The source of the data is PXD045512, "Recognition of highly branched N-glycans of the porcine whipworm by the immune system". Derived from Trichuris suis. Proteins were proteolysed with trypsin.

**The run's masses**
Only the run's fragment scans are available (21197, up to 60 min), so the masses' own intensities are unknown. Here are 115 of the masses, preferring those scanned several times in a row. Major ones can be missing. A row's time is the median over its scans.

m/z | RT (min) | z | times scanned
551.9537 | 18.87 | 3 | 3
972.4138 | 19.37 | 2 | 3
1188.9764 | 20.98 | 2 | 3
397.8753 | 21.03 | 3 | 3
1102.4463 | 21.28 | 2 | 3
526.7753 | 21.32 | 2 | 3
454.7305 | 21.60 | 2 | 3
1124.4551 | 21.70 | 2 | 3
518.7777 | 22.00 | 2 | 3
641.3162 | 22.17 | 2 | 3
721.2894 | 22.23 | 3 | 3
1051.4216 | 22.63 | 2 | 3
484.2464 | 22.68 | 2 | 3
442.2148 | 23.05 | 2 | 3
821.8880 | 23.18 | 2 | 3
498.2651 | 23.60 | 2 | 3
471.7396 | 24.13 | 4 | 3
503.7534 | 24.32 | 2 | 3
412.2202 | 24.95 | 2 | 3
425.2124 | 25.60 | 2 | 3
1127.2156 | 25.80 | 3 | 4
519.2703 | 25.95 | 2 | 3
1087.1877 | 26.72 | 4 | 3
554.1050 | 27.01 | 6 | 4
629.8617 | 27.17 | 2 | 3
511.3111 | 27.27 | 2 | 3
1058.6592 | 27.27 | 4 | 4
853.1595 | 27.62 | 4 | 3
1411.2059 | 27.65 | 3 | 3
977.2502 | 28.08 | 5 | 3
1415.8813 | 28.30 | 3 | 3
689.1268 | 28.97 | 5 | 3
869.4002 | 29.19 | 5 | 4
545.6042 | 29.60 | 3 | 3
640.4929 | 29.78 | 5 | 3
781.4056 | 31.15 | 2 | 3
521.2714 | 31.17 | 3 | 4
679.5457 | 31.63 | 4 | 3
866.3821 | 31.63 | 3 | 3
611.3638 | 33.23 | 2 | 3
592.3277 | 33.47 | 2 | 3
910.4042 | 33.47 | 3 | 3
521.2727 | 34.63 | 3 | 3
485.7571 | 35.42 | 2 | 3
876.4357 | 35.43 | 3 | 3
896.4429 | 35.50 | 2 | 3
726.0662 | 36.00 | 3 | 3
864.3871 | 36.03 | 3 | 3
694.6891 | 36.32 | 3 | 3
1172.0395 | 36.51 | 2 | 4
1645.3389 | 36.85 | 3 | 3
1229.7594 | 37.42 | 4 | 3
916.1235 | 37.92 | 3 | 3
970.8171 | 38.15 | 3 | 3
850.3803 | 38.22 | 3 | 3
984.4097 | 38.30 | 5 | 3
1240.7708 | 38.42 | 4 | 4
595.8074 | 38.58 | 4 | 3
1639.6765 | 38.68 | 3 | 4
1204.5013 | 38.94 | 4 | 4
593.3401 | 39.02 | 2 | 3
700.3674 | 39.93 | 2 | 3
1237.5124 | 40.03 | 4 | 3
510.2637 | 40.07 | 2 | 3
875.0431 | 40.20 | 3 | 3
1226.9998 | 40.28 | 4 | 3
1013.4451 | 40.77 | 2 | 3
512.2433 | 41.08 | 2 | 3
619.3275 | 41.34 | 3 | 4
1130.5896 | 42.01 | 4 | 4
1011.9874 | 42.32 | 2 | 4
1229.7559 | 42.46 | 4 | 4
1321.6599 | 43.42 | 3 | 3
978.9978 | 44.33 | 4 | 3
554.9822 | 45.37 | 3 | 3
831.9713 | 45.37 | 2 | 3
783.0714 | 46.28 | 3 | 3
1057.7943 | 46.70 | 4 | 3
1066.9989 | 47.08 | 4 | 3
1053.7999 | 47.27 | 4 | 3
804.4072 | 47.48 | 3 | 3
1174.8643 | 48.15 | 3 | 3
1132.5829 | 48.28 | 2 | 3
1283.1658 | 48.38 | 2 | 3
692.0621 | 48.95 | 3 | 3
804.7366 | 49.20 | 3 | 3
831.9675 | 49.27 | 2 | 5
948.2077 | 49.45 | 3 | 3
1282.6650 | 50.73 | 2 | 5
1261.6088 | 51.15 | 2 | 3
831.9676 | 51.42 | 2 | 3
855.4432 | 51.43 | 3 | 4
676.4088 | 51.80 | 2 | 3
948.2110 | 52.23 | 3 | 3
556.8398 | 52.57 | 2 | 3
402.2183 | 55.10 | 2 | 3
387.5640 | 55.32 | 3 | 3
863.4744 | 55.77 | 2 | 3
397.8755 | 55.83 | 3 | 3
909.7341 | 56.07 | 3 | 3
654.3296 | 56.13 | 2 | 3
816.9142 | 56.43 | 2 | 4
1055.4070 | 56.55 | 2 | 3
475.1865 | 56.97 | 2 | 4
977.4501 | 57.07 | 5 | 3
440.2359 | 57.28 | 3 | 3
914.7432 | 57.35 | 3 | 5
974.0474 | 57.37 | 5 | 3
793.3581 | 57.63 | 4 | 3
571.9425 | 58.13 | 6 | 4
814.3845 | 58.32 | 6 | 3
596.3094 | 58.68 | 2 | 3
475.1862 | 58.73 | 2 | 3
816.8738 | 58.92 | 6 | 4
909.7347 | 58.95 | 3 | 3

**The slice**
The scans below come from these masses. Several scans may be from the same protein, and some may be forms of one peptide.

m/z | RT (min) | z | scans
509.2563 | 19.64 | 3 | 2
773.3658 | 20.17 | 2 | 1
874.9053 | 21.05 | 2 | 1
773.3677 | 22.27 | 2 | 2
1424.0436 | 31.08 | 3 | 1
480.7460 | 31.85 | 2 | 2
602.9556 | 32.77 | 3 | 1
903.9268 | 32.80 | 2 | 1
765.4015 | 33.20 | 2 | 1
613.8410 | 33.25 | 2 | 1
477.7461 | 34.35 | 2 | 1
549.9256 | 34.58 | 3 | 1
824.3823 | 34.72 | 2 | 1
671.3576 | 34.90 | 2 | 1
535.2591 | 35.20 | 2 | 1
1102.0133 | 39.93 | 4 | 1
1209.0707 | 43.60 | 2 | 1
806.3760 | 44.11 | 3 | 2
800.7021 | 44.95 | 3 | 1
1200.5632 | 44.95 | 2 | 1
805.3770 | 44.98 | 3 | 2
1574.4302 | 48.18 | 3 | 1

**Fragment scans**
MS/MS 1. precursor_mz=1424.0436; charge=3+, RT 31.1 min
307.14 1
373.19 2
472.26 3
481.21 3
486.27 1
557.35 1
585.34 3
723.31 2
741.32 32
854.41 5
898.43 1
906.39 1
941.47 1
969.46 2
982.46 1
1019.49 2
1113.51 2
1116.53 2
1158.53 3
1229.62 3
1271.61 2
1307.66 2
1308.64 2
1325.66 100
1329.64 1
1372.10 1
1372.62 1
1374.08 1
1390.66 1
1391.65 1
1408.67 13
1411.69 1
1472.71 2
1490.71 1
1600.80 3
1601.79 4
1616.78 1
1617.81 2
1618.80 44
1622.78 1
Shortlist: no confident match

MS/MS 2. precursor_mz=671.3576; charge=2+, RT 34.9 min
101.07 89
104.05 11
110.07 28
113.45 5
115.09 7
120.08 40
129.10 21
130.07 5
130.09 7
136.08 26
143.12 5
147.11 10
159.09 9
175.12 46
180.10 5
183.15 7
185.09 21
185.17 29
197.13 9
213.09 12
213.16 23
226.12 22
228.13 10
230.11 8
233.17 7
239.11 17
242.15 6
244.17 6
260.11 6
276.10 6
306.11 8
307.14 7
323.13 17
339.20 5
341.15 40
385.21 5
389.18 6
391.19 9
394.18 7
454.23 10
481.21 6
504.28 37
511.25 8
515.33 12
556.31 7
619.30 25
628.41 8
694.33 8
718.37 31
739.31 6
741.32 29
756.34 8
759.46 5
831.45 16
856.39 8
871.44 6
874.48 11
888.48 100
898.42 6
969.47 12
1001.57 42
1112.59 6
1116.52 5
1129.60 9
Shortlist:
  DPQLGLVDITDR, 99%
Ions assigned:
175.12 → y1
391.19 → y3
504.28 → y4
619.30 → y5
718.37 → y6
831.45 → y7
888.48 → y8
1001.57 → y9
213.09 → b2
341.15 → b3
454.23 → b4
511.25 → b5
1112.59 → y10-17
556.31 → y10-18(2+)
323.13 → b3-18
185.09 → a2
185.17 → int. LV-28
213.16 → int. LV
226.12 → int. PQ
242.15 → int. QL
339.20 → int. PQL
385.21 → int. GLVD
101.07 → imm(Q)

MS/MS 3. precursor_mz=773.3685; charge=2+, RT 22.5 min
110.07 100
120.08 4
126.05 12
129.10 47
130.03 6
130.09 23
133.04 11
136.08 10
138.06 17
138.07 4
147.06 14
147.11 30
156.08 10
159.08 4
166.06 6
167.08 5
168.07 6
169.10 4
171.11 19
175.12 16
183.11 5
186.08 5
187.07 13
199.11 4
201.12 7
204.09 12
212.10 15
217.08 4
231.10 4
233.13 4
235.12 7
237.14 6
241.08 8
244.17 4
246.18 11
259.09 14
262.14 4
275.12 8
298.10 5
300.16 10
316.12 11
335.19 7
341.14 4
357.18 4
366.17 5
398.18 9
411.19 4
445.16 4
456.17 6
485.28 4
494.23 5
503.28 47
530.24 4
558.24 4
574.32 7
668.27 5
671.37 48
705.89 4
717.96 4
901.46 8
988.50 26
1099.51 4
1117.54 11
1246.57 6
Shortlist:
  LGEEESETPAPASTK, 99%
Ions assigned:
147.11 → y1
335.19 → y3
503.28 → y5
574.32 → y6
671.37 → y7
901.46 → y9
988.50 → y10
1117.54 → y11
1246.57 → y12
171.11 → b2
300.16 → b3
558.24 → b5
129.10 → y1-18
130.09 → y1-17
485.28 → y5-18
411.19 → b4-18
530.24 → a5
316.12 → int. GEE
357.18 → int. PAST
445.16 → int. GEEE

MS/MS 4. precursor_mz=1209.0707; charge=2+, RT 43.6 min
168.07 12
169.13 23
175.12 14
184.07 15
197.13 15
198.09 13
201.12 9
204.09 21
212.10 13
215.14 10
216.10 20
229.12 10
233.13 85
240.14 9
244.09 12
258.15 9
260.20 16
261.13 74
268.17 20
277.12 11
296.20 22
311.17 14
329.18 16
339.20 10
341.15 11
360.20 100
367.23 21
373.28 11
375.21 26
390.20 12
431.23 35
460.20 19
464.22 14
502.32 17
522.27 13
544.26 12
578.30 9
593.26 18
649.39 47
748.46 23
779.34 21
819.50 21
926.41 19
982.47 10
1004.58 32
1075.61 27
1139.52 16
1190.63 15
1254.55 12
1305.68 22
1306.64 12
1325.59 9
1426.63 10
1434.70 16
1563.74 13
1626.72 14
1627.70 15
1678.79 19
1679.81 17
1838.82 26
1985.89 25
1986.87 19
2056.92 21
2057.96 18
Shortlist:
  M[Oxidation]IVAFC[Carbamidomethyl]DEEDDAGQAVFELLK with an M+1 precursor, 90%
Ions assigned:
260.20 → y2
373.28 → y3
502.32 → y4
649.39 → y5
748.46 → y6
819.50 → y7
1004.58 → y9
1075.61 → y10
1190.63 → y11
1305.68 → y12
1434.70 → y13
1563.74 → y14
1678.79 → y15
1838.82 → y16
1985.89 → y17
2056.92 → y18
261.13 → b2
360.20 → b3
431.23 → b4
578.30 → b5
197.13 → b2-64
296.20 → b3-64
367.23 → b4-64
233.13 → a2
244.09 → int. DAG
277.12 → int. FE
390.20 → int. FEL

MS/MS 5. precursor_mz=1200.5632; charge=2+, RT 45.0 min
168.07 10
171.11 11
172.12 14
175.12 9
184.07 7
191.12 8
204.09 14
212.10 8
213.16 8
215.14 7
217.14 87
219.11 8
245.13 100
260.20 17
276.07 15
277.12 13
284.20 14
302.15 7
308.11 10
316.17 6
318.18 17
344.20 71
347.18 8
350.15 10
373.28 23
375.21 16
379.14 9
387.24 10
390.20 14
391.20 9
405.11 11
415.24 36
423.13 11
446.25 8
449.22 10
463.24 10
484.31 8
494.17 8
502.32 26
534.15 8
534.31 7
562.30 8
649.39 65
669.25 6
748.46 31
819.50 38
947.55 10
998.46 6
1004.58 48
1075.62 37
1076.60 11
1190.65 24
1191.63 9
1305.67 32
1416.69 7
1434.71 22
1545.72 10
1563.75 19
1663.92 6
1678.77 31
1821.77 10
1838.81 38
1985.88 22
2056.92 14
Shortlist:
  MIVAFC[Carbamidomethyl]DEEDDAGQAVFELLK, 99%
Ions assigned:
260.20 → y2
373.28 → y3
502.32 → y4
649.39 → y5
748.46 → y6
819.50 → y7
947.55 → y8
1004.58 → y9
1075.62 → y10
1190.65 → y11
1305.67 → y12
1434.71 → y13
1563.75 → y14
1678.77 → y15
1838.81 → y16
1985.88 → y17
2056.92 → y18
245.13 → b2
344.20 → b3
415.24 → b4
562.30 → b5
484.31 → y4-18
1416.69 → y13-18
1821.77 → y16-17
217.14 → a2
387.24 → a4
534.31 → a5
171.11 → int. VA
191.12 → int. AF-28
213.16 → int. IV
219.11 → int. AF
276.07 → int. C[Carbamidomethyl]D
277.12 → int. FE
284.20 → int. IVA
308.11 → int. FC[Carbamidomethyl]
318.18 → int. VAF
379.14 → int. AFC[Carbamidomethyl]
390.20 → int. FEL
405.11 → int. C[Carbamidomethyl]DE
423.13 → int. FC[Carbamidomethyl]D
494.17 → int. AFC[Carbamidomethyl]D
534.15 → int. C[Carbamidomethyl]DEE

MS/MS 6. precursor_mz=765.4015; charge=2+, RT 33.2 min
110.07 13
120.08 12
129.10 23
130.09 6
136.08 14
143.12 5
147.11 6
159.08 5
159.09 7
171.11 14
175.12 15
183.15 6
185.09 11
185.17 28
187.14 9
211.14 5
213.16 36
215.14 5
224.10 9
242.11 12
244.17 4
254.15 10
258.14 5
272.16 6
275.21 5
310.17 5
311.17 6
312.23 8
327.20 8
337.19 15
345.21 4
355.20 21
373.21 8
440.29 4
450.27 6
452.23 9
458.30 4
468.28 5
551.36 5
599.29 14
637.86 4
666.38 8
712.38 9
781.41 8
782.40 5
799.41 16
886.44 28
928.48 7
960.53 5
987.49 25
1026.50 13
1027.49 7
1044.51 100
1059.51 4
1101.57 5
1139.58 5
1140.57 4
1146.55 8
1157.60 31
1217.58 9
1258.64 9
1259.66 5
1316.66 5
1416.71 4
Shortlist:
  LGTTLGTSSLFYNR, 99%
Ions assigned:
175.12 → y1
452.23 → y3
599.29 → y4
712.38 → y5
799.41 → y6
886.44 → y7
987.49 → y8
1044.51 → y9
1157.60 → y10
1258.64 → y11
1416.71 → y13
171.11 → b2
272.16 → b3
373.21 → b4
1026.50 → y9-18
1027.49 → y9-17
1139.58 → y10-18
1140.57 → y10-17
254.15 → b3-18
355.20 → b4-18
468.28 → b5-18
143.12 → a2
244.17 → a3
345.21 → a4
159.08 → int. GT
187.14 → int. TL-28
215.14 → int. TL
120.08 → imm(F)
136.08 → imm(Y)

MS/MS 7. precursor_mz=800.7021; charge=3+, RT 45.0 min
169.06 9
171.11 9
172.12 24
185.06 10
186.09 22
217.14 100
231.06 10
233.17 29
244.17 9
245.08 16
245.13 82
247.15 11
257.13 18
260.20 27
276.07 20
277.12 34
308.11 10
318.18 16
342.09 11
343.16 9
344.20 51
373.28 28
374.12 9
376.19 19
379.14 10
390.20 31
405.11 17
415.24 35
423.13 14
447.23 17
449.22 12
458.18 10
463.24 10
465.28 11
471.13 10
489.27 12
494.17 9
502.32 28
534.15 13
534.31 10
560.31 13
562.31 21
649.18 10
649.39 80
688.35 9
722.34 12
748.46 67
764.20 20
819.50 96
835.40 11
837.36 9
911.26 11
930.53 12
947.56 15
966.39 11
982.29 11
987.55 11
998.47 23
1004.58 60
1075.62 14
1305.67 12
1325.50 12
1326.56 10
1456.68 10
The same neutral mass as scan 5, at another charge and at about the same time. Recurring here: that scan's y4, y5, y6, y7, y8, y9, y10 and y12.
Shortlist:
  MIVAFC[Carbamidomethyl]DEEDDAGQAVFELLK, 90%
Ions assigned:
260.20 → y2
373.28 → y3
502.32 → y4
649.39 → y5
748.46 → y6
819.50 → y7
947.56 → y8
1004.58 → y9
1075.62 → y10
1305.67 → y12
245.13 → b2
344.20 → b3
415.24 → b4
562.31 → b5
722.34 → b6
837.36 → b7
1325.50 → b11
930.53 → y8-17
465.28 → y8-18(2+)
987.55 → y9-17
217.14 → a2
534.31 → a5
171.11 → int. VA
186.09 → int. GQ
231.06 → int. DD
245.08 → int. DE
247.15 → int. VF
257.13 → int. AGQ
276.07 → int. C[Carbamidomethyl]D
277.12 → int. FE
308.11 → int. FC[Carbamidomethyl]
318.18 → int. VAF
374.12 → int. DEE
376.19 → int. VFE
379.14 → int. AFC[Carbamidomethyl]
390.20 → int. FEL
405.11 → int. C[Carbamidomethyl]DE
423.13 → int. FC[Carbamidomethyl]D
447.23 → int. AVFE
489.27 → int. VFEL
494.17 → int. AFC[Carbamidomethyl]D
534.15 → int. C[Carbamidomethyl]DEE

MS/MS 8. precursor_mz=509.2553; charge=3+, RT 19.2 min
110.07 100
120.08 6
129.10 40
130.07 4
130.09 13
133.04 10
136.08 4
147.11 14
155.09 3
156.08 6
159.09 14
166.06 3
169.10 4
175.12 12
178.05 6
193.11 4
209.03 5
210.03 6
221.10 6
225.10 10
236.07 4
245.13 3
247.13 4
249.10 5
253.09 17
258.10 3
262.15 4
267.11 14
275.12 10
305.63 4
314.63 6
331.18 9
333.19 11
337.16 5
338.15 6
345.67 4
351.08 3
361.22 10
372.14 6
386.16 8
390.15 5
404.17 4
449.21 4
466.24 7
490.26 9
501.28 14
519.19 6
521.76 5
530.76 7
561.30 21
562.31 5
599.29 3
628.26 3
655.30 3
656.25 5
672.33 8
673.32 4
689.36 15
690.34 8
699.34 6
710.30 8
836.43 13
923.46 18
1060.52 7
Shortlist: no peptide assigned

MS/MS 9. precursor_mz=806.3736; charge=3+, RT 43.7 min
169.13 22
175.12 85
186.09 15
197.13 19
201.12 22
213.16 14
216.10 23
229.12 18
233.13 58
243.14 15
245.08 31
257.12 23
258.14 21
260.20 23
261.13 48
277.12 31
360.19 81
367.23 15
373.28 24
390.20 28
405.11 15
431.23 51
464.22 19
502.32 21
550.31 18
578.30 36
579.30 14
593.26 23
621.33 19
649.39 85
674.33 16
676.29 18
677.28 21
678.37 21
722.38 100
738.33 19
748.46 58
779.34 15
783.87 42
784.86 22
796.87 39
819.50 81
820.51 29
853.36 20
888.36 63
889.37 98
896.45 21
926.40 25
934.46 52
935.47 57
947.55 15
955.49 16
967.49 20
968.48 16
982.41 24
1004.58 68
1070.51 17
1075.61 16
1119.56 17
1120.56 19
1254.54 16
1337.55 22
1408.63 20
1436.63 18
Shortlist:
  M[Oxidation]IVAFC[Carbamidomethyl]DEEDDAGQAVFELLK with an M+1 precursor, 99%
Ions assigned:
260.20 → y2
373.28 → y3
502.32 → y4
649.39 → y5
748.46 → y6
819.50 → y7
947.55 → y8
1004.58 → y9
1075.61 → y10
261.13 → b2
360.19 → b3
431.23 → b4
578.30 → b5
738.33 → b6
853.36 → b7
982.41 → b8
197.13 → b2-64
367.23 → b4-64
233.13 → a2
550.31 → a5
257.12 → int. AGQ
390.20 → int. FEL
405.11 → int. C[Carbamidomethyl]DE

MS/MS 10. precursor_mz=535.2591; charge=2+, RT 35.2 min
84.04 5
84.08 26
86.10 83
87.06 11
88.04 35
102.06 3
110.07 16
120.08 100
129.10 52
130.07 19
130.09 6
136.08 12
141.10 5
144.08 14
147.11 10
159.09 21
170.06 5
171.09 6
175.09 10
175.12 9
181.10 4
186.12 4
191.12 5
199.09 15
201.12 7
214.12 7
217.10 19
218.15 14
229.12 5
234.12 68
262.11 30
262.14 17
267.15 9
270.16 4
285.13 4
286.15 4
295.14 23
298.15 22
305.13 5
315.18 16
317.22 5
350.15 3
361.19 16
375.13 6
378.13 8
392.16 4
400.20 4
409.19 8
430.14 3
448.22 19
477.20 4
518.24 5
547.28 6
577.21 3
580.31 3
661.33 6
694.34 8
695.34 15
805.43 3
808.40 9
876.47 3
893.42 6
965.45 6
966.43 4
Shortlist:
  NFFNVWKD, 70%
Ions assigned:
262.14 → y2
448.22 → y3
547.28 → y4
661.33 → y5
808.40 → y6
262.11 → b2
409.19 → b3
392.16 → b3-17
87.06 → a1
234.12 → a2
361.19 → int. FNV
400.20 → int. NVW
84.08 → imm(K-17)
88.04 → imm(D)
120.08 → imm(F)
159.09 → imm(W)

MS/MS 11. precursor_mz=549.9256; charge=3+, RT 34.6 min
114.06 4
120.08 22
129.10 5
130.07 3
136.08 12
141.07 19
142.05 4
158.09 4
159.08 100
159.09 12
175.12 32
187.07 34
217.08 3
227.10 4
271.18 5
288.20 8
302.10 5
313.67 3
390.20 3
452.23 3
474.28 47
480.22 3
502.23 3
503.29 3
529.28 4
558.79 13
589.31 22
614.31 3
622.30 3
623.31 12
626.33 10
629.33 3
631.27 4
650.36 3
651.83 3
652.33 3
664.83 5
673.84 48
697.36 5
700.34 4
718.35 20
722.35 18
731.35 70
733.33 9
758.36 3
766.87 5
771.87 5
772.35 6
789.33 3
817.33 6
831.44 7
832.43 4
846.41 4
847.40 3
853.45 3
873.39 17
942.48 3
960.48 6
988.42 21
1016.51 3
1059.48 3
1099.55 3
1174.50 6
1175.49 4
Shortlist:
  DADTERELEDWIR, 99%
Ions assigned:
175.12 → y1
288.20 → y2
474.28 → y3
589.31 → y4
718.35 → y5
831.44 → y6
960.48 → y7
558.79 → y8(2+)
623.31 → y9(2+)
673.84 → y10(2+)
731.35 → y11(2+)
766.87 → y12(2+)
187.07 → b2
302.10 → b3
817.33 → b7
158.09 → y1-17
271.18 → y2-17
700.34 → y5-18
942.48 → y7-18
1099.55 → y8-17
614.31 → y9-18(2+)
664.83 → y10-18(2+)
722.35 → y11-18(2+)
758.36 → y12-17(2+)
159.08 → a2
789.33 → a7
217.08 → int. DT
502.23 → int. DTER
159.09 → imm(W)
Probably mixed in: FREDGQLVAINPEAGFFGVAPGTSHK, charge 5, m/z 549.68; its peaks: y5 529.28, y6 626.33, y7 697.36, b6 733.33, b7 846.41, y9 853.45, b9 1016.51

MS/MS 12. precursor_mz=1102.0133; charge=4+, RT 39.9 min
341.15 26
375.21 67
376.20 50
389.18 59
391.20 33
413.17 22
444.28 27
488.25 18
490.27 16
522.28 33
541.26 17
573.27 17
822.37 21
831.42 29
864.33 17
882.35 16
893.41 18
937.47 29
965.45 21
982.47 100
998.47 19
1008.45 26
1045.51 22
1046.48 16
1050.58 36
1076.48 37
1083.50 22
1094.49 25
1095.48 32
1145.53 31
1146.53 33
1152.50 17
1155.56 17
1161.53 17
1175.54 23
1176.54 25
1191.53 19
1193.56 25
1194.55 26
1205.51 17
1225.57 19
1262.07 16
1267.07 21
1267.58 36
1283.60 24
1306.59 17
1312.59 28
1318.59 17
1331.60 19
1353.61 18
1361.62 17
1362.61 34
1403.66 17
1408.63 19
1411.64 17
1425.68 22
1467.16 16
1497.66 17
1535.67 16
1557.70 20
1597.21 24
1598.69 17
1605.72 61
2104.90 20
Shortlist: unknown

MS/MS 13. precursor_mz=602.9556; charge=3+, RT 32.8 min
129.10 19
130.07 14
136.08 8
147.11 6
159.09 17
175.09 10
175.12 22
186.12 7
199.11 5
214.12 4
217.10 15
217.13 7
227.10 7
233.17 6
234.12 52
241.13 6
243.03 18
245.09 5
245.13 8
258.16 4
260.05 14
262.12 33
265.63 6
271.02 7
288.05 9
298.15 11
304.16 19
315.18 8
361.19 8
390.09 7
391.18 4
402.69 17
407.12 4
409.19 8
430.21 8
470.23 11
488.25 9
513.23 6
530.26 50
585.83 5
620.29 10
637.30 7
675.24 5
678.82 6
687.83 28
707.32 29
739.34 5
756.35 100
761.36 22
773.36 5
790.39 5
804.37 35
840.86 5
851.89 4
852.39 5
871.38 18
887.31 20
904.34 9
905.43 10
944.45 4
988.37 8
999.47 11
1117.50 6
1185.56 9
Shortlist:
  NFFNVWKDPEPEER, 99%
Ions assigned:
175.12 → y1
304.16 → y2
530.26 → y4
265.63 → y4(2+)
756.35 → y6
871.38 → y7
999.47 → y8
1185.56 → y9
773.36 → y12(2+)
262.12 → b2
409.19 → b3
687.83 → b11(2+)
513.23 → y4-17
245.09 → b2-17
678.82 → b11-18(2+)
234.12 → a2
186.12 → int. NV-28
199.11 → int. PE-28
214.12 → int. NV
227.10 → int. PE
315.18 → int. WK
361.19 → int. FNV
430.21 → int. WKD
159.09 → imm(W)

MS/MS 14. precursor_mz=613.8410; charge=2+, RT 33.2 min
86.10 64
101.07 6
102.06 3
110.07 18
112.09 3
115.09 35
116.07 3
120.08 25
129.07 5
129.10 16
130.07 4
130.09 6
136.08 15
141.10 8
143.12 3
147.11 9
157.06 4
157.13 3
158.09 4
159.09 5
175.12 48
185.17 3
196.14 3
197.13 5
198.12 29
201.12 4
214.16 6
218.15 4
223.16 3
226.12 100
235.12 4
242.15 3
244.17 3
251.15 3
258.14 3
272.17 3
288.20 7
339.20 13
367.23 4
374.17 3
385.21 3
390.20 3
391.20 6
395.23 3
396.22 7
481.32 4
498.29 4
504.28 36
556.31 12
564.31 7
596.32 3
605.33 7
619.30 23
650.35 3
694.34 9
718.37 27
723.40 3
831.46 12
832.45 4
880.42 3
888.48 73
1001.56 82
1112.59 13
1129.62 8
Relative to scan 2, the neutral mass is about 115.03 Da lighter. Shared peaks include scan 2's y1, y3, y4, y5, y6, y7, y8 and y9. Shifted by that mass: scan 2's b3 to 226.12 (b2 here), b4 to 339.20 (b3 here), b5 to 396.22 (b4 here).
Shortlist:
  PQLGLVDITDR, 99%
Ions assigned:
175.12 → y1
391.20 → y3
504.28 → y4
619.30 → y5
718.37 → y6
831.46 → y7
888.48 → y8
1001.56 → y9
1129.62 → y10
226.12 → b2
339.20 → b3
396.22 → b4
723.40 → b7
158.09 → y1-17
374.17 → y3-17
1112.59 → y10-17
556.31 → y10-18(2+)
198.12 → a2
605.33 → p-17(2+)
214.16 → int. QL-28
242.15 → int. QL
385.21 → int. GLVD
86.10 → imm(L/I)
101.07 → imm(Q)
112.09 → imm(R-17)

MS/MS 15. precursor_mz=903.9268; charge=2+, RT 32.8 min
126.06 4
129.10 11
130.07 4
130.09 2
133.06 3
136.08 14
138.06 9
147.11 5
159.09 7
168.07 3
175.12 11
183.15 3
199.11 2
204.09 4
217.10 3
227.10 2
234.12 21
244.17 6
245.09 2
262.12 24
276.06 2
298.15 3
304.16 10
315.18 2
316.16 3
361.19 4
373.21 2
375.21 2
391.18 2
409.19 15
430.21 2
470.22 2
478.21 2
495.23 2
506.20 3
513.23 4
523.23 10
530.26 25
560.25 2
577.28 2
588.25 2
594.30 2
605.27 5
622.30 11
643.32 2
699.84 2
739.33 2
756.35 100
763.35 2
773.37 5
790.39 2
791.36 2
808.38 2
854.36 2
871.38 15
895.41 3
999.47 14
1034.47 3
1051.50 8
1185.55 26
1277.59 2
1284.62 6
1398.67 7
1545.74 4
Same neutral mass as scan 13, at another charge and at about the same time. Shared peaks include scan 13's y1, y2, y4, y6, y7, y8, y9 and y12(2+).
Shortlist:
  NFFNVWKDPEPEER, 99%
Ions assigned:
175.12 → y1
304.16 → y2
530.26 → y4
756.35 → y6
871.38 → y7
999.47 → y8
1185.55 → y9
1284.62 → y10
1398.67 → y11
699.84 → y11(2+)
1545.74 → y12
773.37 → y12(2+)
262.12 → b2
409.19 → b3
523.23 → b4
622.30 → b5
808.38 → b6
1051.50 → b8
1277.59 → b10
513.23 → y4-17
245.09 → b2-17
391.18 → b3-18
506.20 → b4-17
605.27 → b5-17
791.36 → b6-17
1034.47 → b8-17
234.12 → a2
495.23 → a4
594.30 → a5
895.41 → p-17(2+)
199.11 → int. PE-28
227.10 → int. PE
315.18 → int. WK
361.19 → int. FNV
430.21 → int. WKD
470.22 → int. KDPE
159.09 → imm(W)

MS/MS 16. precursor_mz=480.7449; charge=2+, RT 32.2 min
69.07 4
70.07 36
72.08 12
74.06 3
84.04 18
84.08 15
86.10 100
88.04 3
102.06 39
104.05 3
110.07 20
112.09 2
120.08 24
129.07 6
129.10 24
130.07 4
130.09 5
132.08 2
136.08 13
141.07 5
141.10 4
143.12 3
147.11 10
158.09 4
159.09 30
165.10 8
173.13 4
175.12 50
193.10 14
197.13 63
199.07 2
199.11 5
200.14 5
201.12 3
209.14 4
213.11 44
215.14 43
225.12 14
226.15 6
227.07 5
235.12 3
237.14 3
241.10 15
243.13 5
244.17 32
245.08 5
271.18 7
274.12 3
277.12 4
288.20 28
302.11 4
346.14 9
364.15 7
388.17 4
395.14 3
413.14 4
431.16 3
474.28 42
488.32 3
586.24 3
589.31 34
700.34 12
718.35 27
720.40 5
Relative to scan 11, this peptide measures about 687.28 Da lighter. The peaks in common include that scan's y1, y2, y3, y4 and y5.
Shortlist:
  ELEDWIR, 99%
Ions assigned:
175.12 → y1
288.20 → y2
474.28 → y3
589.31 → y4
718.35 → y5
243.13 → b2
158.09 → y1-17
271.18 → y2-17
700.34 → y5-18
225.12 → b2-18
102.06 → a1
215.14 → a2
227.07 → int. ED-18
245.08 → int. ED
274.12 → int. DW-28
302.11 → int. DW
413.14 → int. EDW-18
431.16 → int. EDW
84.04 → imm(E-18)
86.10 → imm(L/I)
88.04 → imm(D)
112.09 → imm(R-17)
159.09 → imm(W)

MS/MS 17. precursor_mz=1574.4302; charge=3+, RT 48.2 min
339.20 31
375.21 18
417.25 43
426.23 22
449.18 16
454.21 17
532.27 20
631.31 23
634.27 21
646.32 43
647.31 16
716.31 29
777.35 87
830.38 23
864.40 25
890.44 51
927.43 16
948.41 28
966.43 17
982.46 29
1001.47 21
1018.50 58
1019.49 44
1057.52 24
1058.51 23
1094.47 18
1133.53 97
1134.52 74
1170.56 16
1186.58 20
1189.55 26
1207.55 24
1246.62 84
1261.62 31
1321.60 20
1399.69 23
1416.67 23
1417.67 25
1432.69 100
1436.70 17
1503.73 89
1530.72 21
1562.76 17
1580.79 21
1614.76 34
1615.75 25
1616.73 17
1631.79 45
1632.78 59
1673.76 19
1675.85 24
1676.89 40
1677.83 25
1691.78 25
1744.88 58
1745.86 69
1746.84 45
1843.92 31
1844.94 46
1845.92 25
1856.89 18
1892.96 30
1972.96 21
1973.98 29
Shortlist:
  EGVWFDMTQLNLQQ[Deamidated]PLQYEAQNLEVLQAWIDQIMNDEIR with an M+1 precursor, 35%
  EGVWFDMTQLNLQ[Deamidated]QPLQYEAQNLEVLQAWIDQIMNDEIR with an M+1 precursor, 25%
  EGVWFDMTQLNLQQPLQYEAQNLEVLQ[Deamidated]AWIDQIMNDEIR with an M+1 precursor, 15%
  EGVWFDMTQLNLQQPLQYEAQNLEVLQAWIDQIMNDEIR with an M+2 precursor, 5%
Ions assigned, taking the likeliest candidate:
417.25 → y3
532.27 → y4
646.32 → y5
777.35 → y6
890.44 → y7
1018.50 → y8
1133.53 → y9
1246.62 → y10
1432.69 → y11
1503.73 → y12
1631.79 → y13
1744.88 → y14
1843.92 → y15
1972.96 → y16
1094.47 → b9
1207.55 → b10
1321.60 → b11
1691.78 → b14
1001.47 → y8-17
1614.76 → y13-17
454.21 → b4-18
716.31 → b6-18
1189.55 → b10-18
1416.67 → b12-18
1417.67 → b12-17
1673.76 → b14-18
339.20 → int. PLQ
449.18 → int. WFD
631.31 → int. PLQYE
1844.94 → y15 isotope
1973.98 → y16 isotope

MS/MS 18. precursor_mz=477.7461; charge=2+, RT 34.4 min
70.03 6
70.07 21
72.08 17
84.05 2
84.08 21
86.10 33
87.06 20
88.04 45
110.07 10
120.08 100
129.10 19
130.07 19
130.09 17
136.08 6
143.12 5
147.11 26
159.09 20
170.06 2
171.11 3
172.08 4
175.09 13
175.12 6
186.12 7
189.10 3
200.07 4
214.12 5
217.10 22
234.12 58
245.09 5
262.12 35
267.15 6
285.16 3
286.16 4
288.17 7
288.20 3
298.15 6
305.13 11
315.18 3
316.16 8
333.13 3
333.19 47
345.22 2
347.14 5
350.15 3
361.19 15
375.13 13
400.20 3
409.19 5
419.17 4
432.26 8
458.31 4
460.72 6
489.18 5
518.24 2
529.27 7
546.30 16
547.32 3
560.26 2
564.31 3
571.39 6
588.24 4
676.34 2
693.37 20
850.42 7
Compared with scan 15, the neutral mass is about 852.36 Da lighter. Recurring here: that scan's b2 and b3. Shifted by that mass: scan 15's y8 to 147.11 (y1 here), y9 to 333.19 (y2 here), y10 to 432.26 (y3 here), y11 to 546.30 (y4 here), y12 to 693.37 (y5 here).
Shortlist:
  NFFNVWK, 99%
Ions assigned:
147.11 → y1
333.19 → y2
432.26 → y3
546.30 → y4
693.37 → y5
262.12 → b2
409.19 → b3
129.10 → y1-18
130.09 → y1-17
315.18 → y2-18
316.16 → y2-17
529.27 → y4-17
676.34 → y5-17
245.09 → b2-17
87.06 → a1
234.12 → a2
186.12 → int. NV-28
214.12 → int. NV
286.16 → int. VW
361.19 → int. FNV
400.20 → int. NVW
72.08 → imm(V)
84.08 → imm(K-17)
120.08 → imm(F)
159.09 → imm(W)

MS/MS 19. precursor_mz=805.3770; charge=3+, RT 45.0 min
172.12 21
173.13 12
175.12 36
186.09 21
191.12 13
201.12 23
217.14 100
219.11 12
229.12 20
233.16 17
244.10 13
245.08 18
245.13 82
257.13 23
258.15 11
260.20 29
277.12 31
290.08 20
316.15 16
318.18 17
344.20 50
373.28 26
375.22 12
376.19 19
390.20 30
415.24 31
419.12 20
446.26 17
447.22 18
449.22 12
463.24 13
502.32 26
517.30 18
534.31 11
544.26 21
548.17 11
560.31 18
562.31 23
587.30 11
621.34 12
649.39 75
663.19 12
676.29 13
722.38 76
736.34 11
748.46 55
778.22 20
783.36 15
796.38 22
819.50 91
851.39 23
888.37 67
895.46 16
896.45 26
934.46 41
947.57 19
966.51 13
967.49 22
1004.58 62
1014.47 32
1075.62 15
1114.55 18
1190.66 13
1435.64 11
Against scan 5, the neutral mass is about 14.00 Da heavier. Shared peaks include scan 5's y4, y5, y6, y7, y8, y9, y10 and y11.
Shortlist:
  MIVAFC[Propionamide]DEEDDAGQAVFELLK, 90%
Ions assigned:
260.20 → y2
373.28 → y3
502.32 → y4
649.39 → y5
748.46 → y6
819.50 → y7
947.57 → y8
1004.58 → y9
1075.62 → y10
1190.66 → y11
245.13 → b2
344.20 → b3
415.24 → b4
562.31 → b5
736.34 → b6
851.39 → b7
587.30 → y11-17(2+)
217.14 → a2
534.31 → a5
186.09 → int. GQ
191.12 → int. AF-28
219.11 → int. AF
245.08 → int. DE
257.13 → int. AGQ
277.12 → int. FE
290.08 → int. C[Propionamide]D
318.18 → int. VAF
376.19 → int. VFE
390.20 → int. FEL
419.12 → int. C[Propionamide]DE
548.17 → int. C[Propionamide]DEE

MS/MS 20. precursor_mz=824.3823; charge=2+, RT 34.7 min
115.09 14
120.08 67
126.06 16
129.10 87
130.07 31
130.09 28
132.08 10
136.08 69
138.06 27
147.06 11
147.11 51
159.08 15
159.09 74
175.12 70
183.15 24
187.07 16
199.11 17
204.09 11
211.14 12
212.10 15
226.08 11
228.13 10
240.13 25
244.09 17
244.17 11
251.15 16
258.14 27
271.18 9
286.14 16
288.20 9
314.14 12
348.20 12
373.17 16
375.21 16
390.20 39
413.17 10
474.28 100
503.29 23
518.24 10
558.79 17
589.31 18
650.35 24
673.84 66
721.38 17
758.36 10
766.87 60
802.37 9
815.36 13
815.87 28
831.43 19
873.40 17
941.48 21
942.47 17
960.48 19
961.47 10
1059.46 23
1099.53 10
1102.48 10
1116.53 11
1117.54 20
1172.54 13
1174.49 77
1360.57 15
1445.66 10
Same neutral mass as scan 11, in a different charge state and at about the same time. The peaks in common include that scan's y1, y2, y3, y4, y7, y8(2+), y10(2+) and y12(2+).
Shortlist:
  DADTERELEDWIR, 99%
Ions assigned:
175.12 → y1
288.20 → y2
474.28 → y3
589.31 → y4
960.48 → y7
558.79 → y8(2+)
673.84 → y10(2+)
766.87 → y12(2+)
187.07 → b2
1059.46 → b9
1174.49 → b10
1360.57 → b11
271.18 → y2-17
942.47 → y7-18
758.36 → y12-17(2+)
159.08 → a2
815.87 → p-17(2+)
159.09 → imm(W)

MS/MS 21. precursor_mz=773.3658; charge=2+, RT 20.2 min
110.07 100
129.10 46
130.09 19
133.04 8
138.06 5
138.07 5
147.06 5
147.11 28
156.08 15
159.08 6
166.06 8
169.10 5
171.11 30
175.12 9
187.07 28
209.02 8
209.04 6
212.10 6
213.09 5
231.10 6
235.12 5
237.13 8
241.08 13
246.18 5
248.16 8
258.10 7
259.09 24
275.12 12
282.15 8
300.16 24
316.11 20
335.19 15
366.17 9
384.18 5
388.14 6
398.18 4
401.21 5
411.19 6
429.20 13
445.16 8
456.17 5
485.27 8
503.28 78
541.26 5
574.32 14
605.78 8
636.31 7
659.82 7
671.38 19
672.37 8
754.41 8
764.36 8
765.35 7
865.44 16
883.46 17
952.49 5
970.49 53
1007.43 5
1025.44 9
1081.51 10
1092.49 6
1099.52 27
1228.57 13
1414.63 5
Same precursor as scan 3, but 2 min earlier. The peaks in common include scan 3's b2, b3, y1, y3, y5, y6 and y7.
Shortlist:
  LGEEESETPAPASTK, 99%
Ions assigned:
147.11 → y1
248.16 → y2
335.19 → y3
503.28 → y5
574.32 → y6
671.38 → y7
171.11 → b2
300.16 → b3
429.20 → b4
129.10 → y1-18
130.09 → y1-17
485.27 → y5-18
754.41 → y8-18
883.46 → y9-18
970.49 → y10-18
1099.52 → y11-18
1228.57 → y12-18
1414.63 → y14-18
282.15 → b3-18
411.19 → b4-18
1025.44 → b10-18
401.21 → a4
764.36 → p-18(2+)
159.08 → int. AS
169.10 → int. PA
187.07 → int. GE
213.09 → int. ET-18
231.10 → int. ET
241.08 → int. EE-18
259.09 → int. EE
316.11 → int. GEE
388.14 → int. EEE
445.16 → int. GEEE

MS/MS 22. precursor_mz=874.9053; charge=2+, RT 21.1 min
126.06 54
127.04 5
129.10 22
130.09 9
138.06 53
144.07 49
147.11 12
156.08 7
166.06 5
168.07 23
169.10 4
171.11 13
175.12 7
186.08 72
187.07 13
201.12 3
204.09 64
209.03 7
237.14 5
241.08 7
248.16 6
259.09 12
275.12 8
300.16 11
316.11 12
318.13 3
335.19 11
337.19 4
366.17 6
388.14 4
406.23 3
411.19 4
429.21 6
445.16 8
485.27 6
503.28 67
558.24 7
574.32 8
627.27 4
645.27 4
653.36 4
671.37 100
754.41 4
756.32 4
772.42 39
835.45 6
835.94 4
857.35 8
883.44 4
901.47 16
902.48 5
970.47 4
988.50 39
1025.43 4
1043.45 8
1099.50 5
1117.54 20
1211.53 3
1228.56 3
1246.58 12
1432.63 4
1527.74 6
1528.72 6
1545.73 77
Shortlist:
  LGEEESETPAPASTK with O-linked sugar of composition HexNAc1 (+203.079 Da) (unlocalised), 90%
Ions assigned:
147.11 → y1
248.16 → y2
335.19 → y3
406.23 → y4
503.28 → y5
574.32 → y6
671.37 → y7
772.42 → y8
901.47 → y9
988.50 → y10
1117.54 → y11
1246.58 → y12
1432.63 → y14
171.11 → b2
300.16 → b3
558.24 → b5
645.27 → b6
1043.45 → b10
1211.53 → b12
129.10 → y1-18
130.09 → y1-17
485.27 → y5-18
653.36 → y7-18
754.41 → y8-18
1228.56 → y12-18
411.19 → b4-18
627.27 → b6-18
857.35 → b8-18
138.06 → ox HexNAc fragment
144.07 → ox HexNAc fragment
168.07 → ox HexNAc-2H2O
186.08 → ox HexNAc-H2O
204.09 → ox HexNAc
1545.73 → Y0
169.10 → int. PA
187.07 → int. GE
241.08 → int. EE-18
259.09 → int. EE
316.11 → int. GEE
318.13 → int. SET
337.19 → int. PAPA
388.14 → int. EEE
445.16 → int. GEEE

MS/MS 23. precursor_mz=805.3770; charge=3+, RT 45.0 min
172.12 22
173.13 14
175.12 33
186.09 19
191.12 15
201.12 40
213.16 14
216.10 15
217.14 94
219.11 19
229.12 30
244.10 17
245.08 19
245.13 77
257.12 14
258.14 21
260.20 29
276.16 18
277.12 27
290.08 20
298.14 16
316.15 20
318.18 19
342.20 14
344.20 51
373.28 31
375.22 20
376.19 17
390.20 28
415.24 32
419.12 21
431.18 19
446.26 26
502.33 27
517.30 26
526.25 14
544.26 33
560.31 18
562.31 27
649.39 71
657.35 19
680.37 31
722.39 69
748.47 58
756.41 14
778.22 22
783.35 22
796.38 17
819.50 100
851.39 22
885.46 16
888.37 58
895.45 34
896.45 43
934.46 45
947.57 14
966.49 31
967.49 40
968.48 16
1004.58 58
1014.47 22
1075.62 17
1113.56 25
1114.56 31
The same precursor as scan 19 and at about the same time. Shared peaks include scan 19's y3, y4, y5, y6, y7, y8, y9 and y10.
Shortlist:
  MIVAFC[Propionamide]DEEDDAGQAVFELLK, 70%
Ions assigned:
260.20 → y2
373.28 → y3
502.33 → y4
649.39 → y5
748.47 → y6
819.50 → y7
947.57 → y8
1004.58 → y9
1075.62 → y10
245.13 → b2
344.20 → b3
415.24 → b4
562.31 → b5
851.39 → b7
217.14 → a2
244.10 → int. DAG
257.12 → int. AGQ
318.18 → int. VAF
376.19 → int. VFE
390.20 → int. FEL
419.12 → int. C[Propionamide]DE

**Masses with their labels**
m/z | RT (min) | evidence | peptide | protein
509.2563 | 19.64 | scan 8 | unlabelled | -
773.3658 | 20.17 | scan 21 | LGEEESETPAPASTK | Calsequestrin (A0A085NKA1)
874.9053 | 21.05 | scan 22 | LGEEESETPAPASTK plus O-linked sugar of composition HexNAc1 (+203.079 Da), site not determined | Calsequestrin (A0A085NKA1)
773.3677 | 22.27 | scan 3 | LGEEESETPAPASTK | Calsequestrin (A0A085NKA1)
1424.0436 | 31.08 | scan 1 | unlabelled | -
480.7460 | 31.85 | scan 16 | ELEDWIR | Calsequestrin (A0A085NKA1)
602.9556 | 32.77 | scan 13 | NFFNVWKDPEPEER | Calsequestrin (A0A085NKA1)
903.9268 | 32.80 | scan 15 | NFFNVWKDPEPEER | Calsequestrin (A0A085NKA1)
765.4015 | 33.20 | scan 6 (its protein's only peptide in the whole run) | LGTTLGTSSLFYNR | Uncharacterized protein (A0A085MJY2) (rests on one peptide)
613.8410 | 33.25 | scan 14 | PQLGLVDITDR | Calsequestrin (A0A085NKA1)
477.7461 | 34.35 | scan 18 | NFFNVWK | Calsequestrin (A0A085NKA1)
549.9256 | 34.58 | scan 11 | DADTERELEDWIR | Calsequestrin (A0A085NKA1)
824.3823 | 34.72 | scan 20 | DADTERELEDWIR | Calsequestrin (A0A085NKA1)
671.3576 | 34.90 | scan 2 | DPQLGLVDITDR | Calsequestrin (A0A085NKA1)
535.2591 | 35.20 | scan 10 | NFFNVWKD (uncertain) | Calsequestrin (A0A085NKA1), if the peptide is right
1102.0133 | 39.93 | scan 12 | unlabelled | -
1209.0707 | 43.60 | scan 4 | M[Oxidation]IVAFC[Carbamidomethyl]DEEDDAGQAVFELLK with an M+1 precursor | Calsequestrin (A0A085NKA1)
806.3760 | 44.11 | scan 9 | M[Oxidation]IVAFC[Carbamidomethyl]DEEDDAGQAVFELLK with an M+1 precursor | Calsequestrin (A0A085NKA1)
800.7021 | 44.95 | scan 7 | MIVAFC[Carbamidomethyl]DEEDDAGQAVFELLK | Calsequestrin (A0A085NKA1)
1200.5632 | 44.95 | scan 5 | MIVAFC[Carbamidomethyl]DEEDDAGQAVFELLK | Calsequestrin (A0A085NKA1)
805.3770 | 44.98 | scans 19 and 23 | MIVAFC[Propionamide]DEEDDAGQAVFELLK | Calsequestrin (A0A085NKA1)
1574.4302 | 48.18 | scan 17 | EGVWFDMTQLNLQQ[Deamidated]PLQYEAQNLEVLQAWIDQIMNDEIR with an M+1 precursor (only a guess) | Calsequestrin (A0A085NKA1), if the peptide is right

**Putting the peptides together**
- Scans 2, 3, 4, 5, 7, 9, 11, 13, 14, 15, 16, 18, 19, 20, 21 and 22: 8 peptides of Calsequestrin (M514_06089, A0A085NKA1). These scans cover residues 236-248, 262-296, 337-348 and 388-402 of its 409 residues. Scans 10, 17 and 23 may belong here too.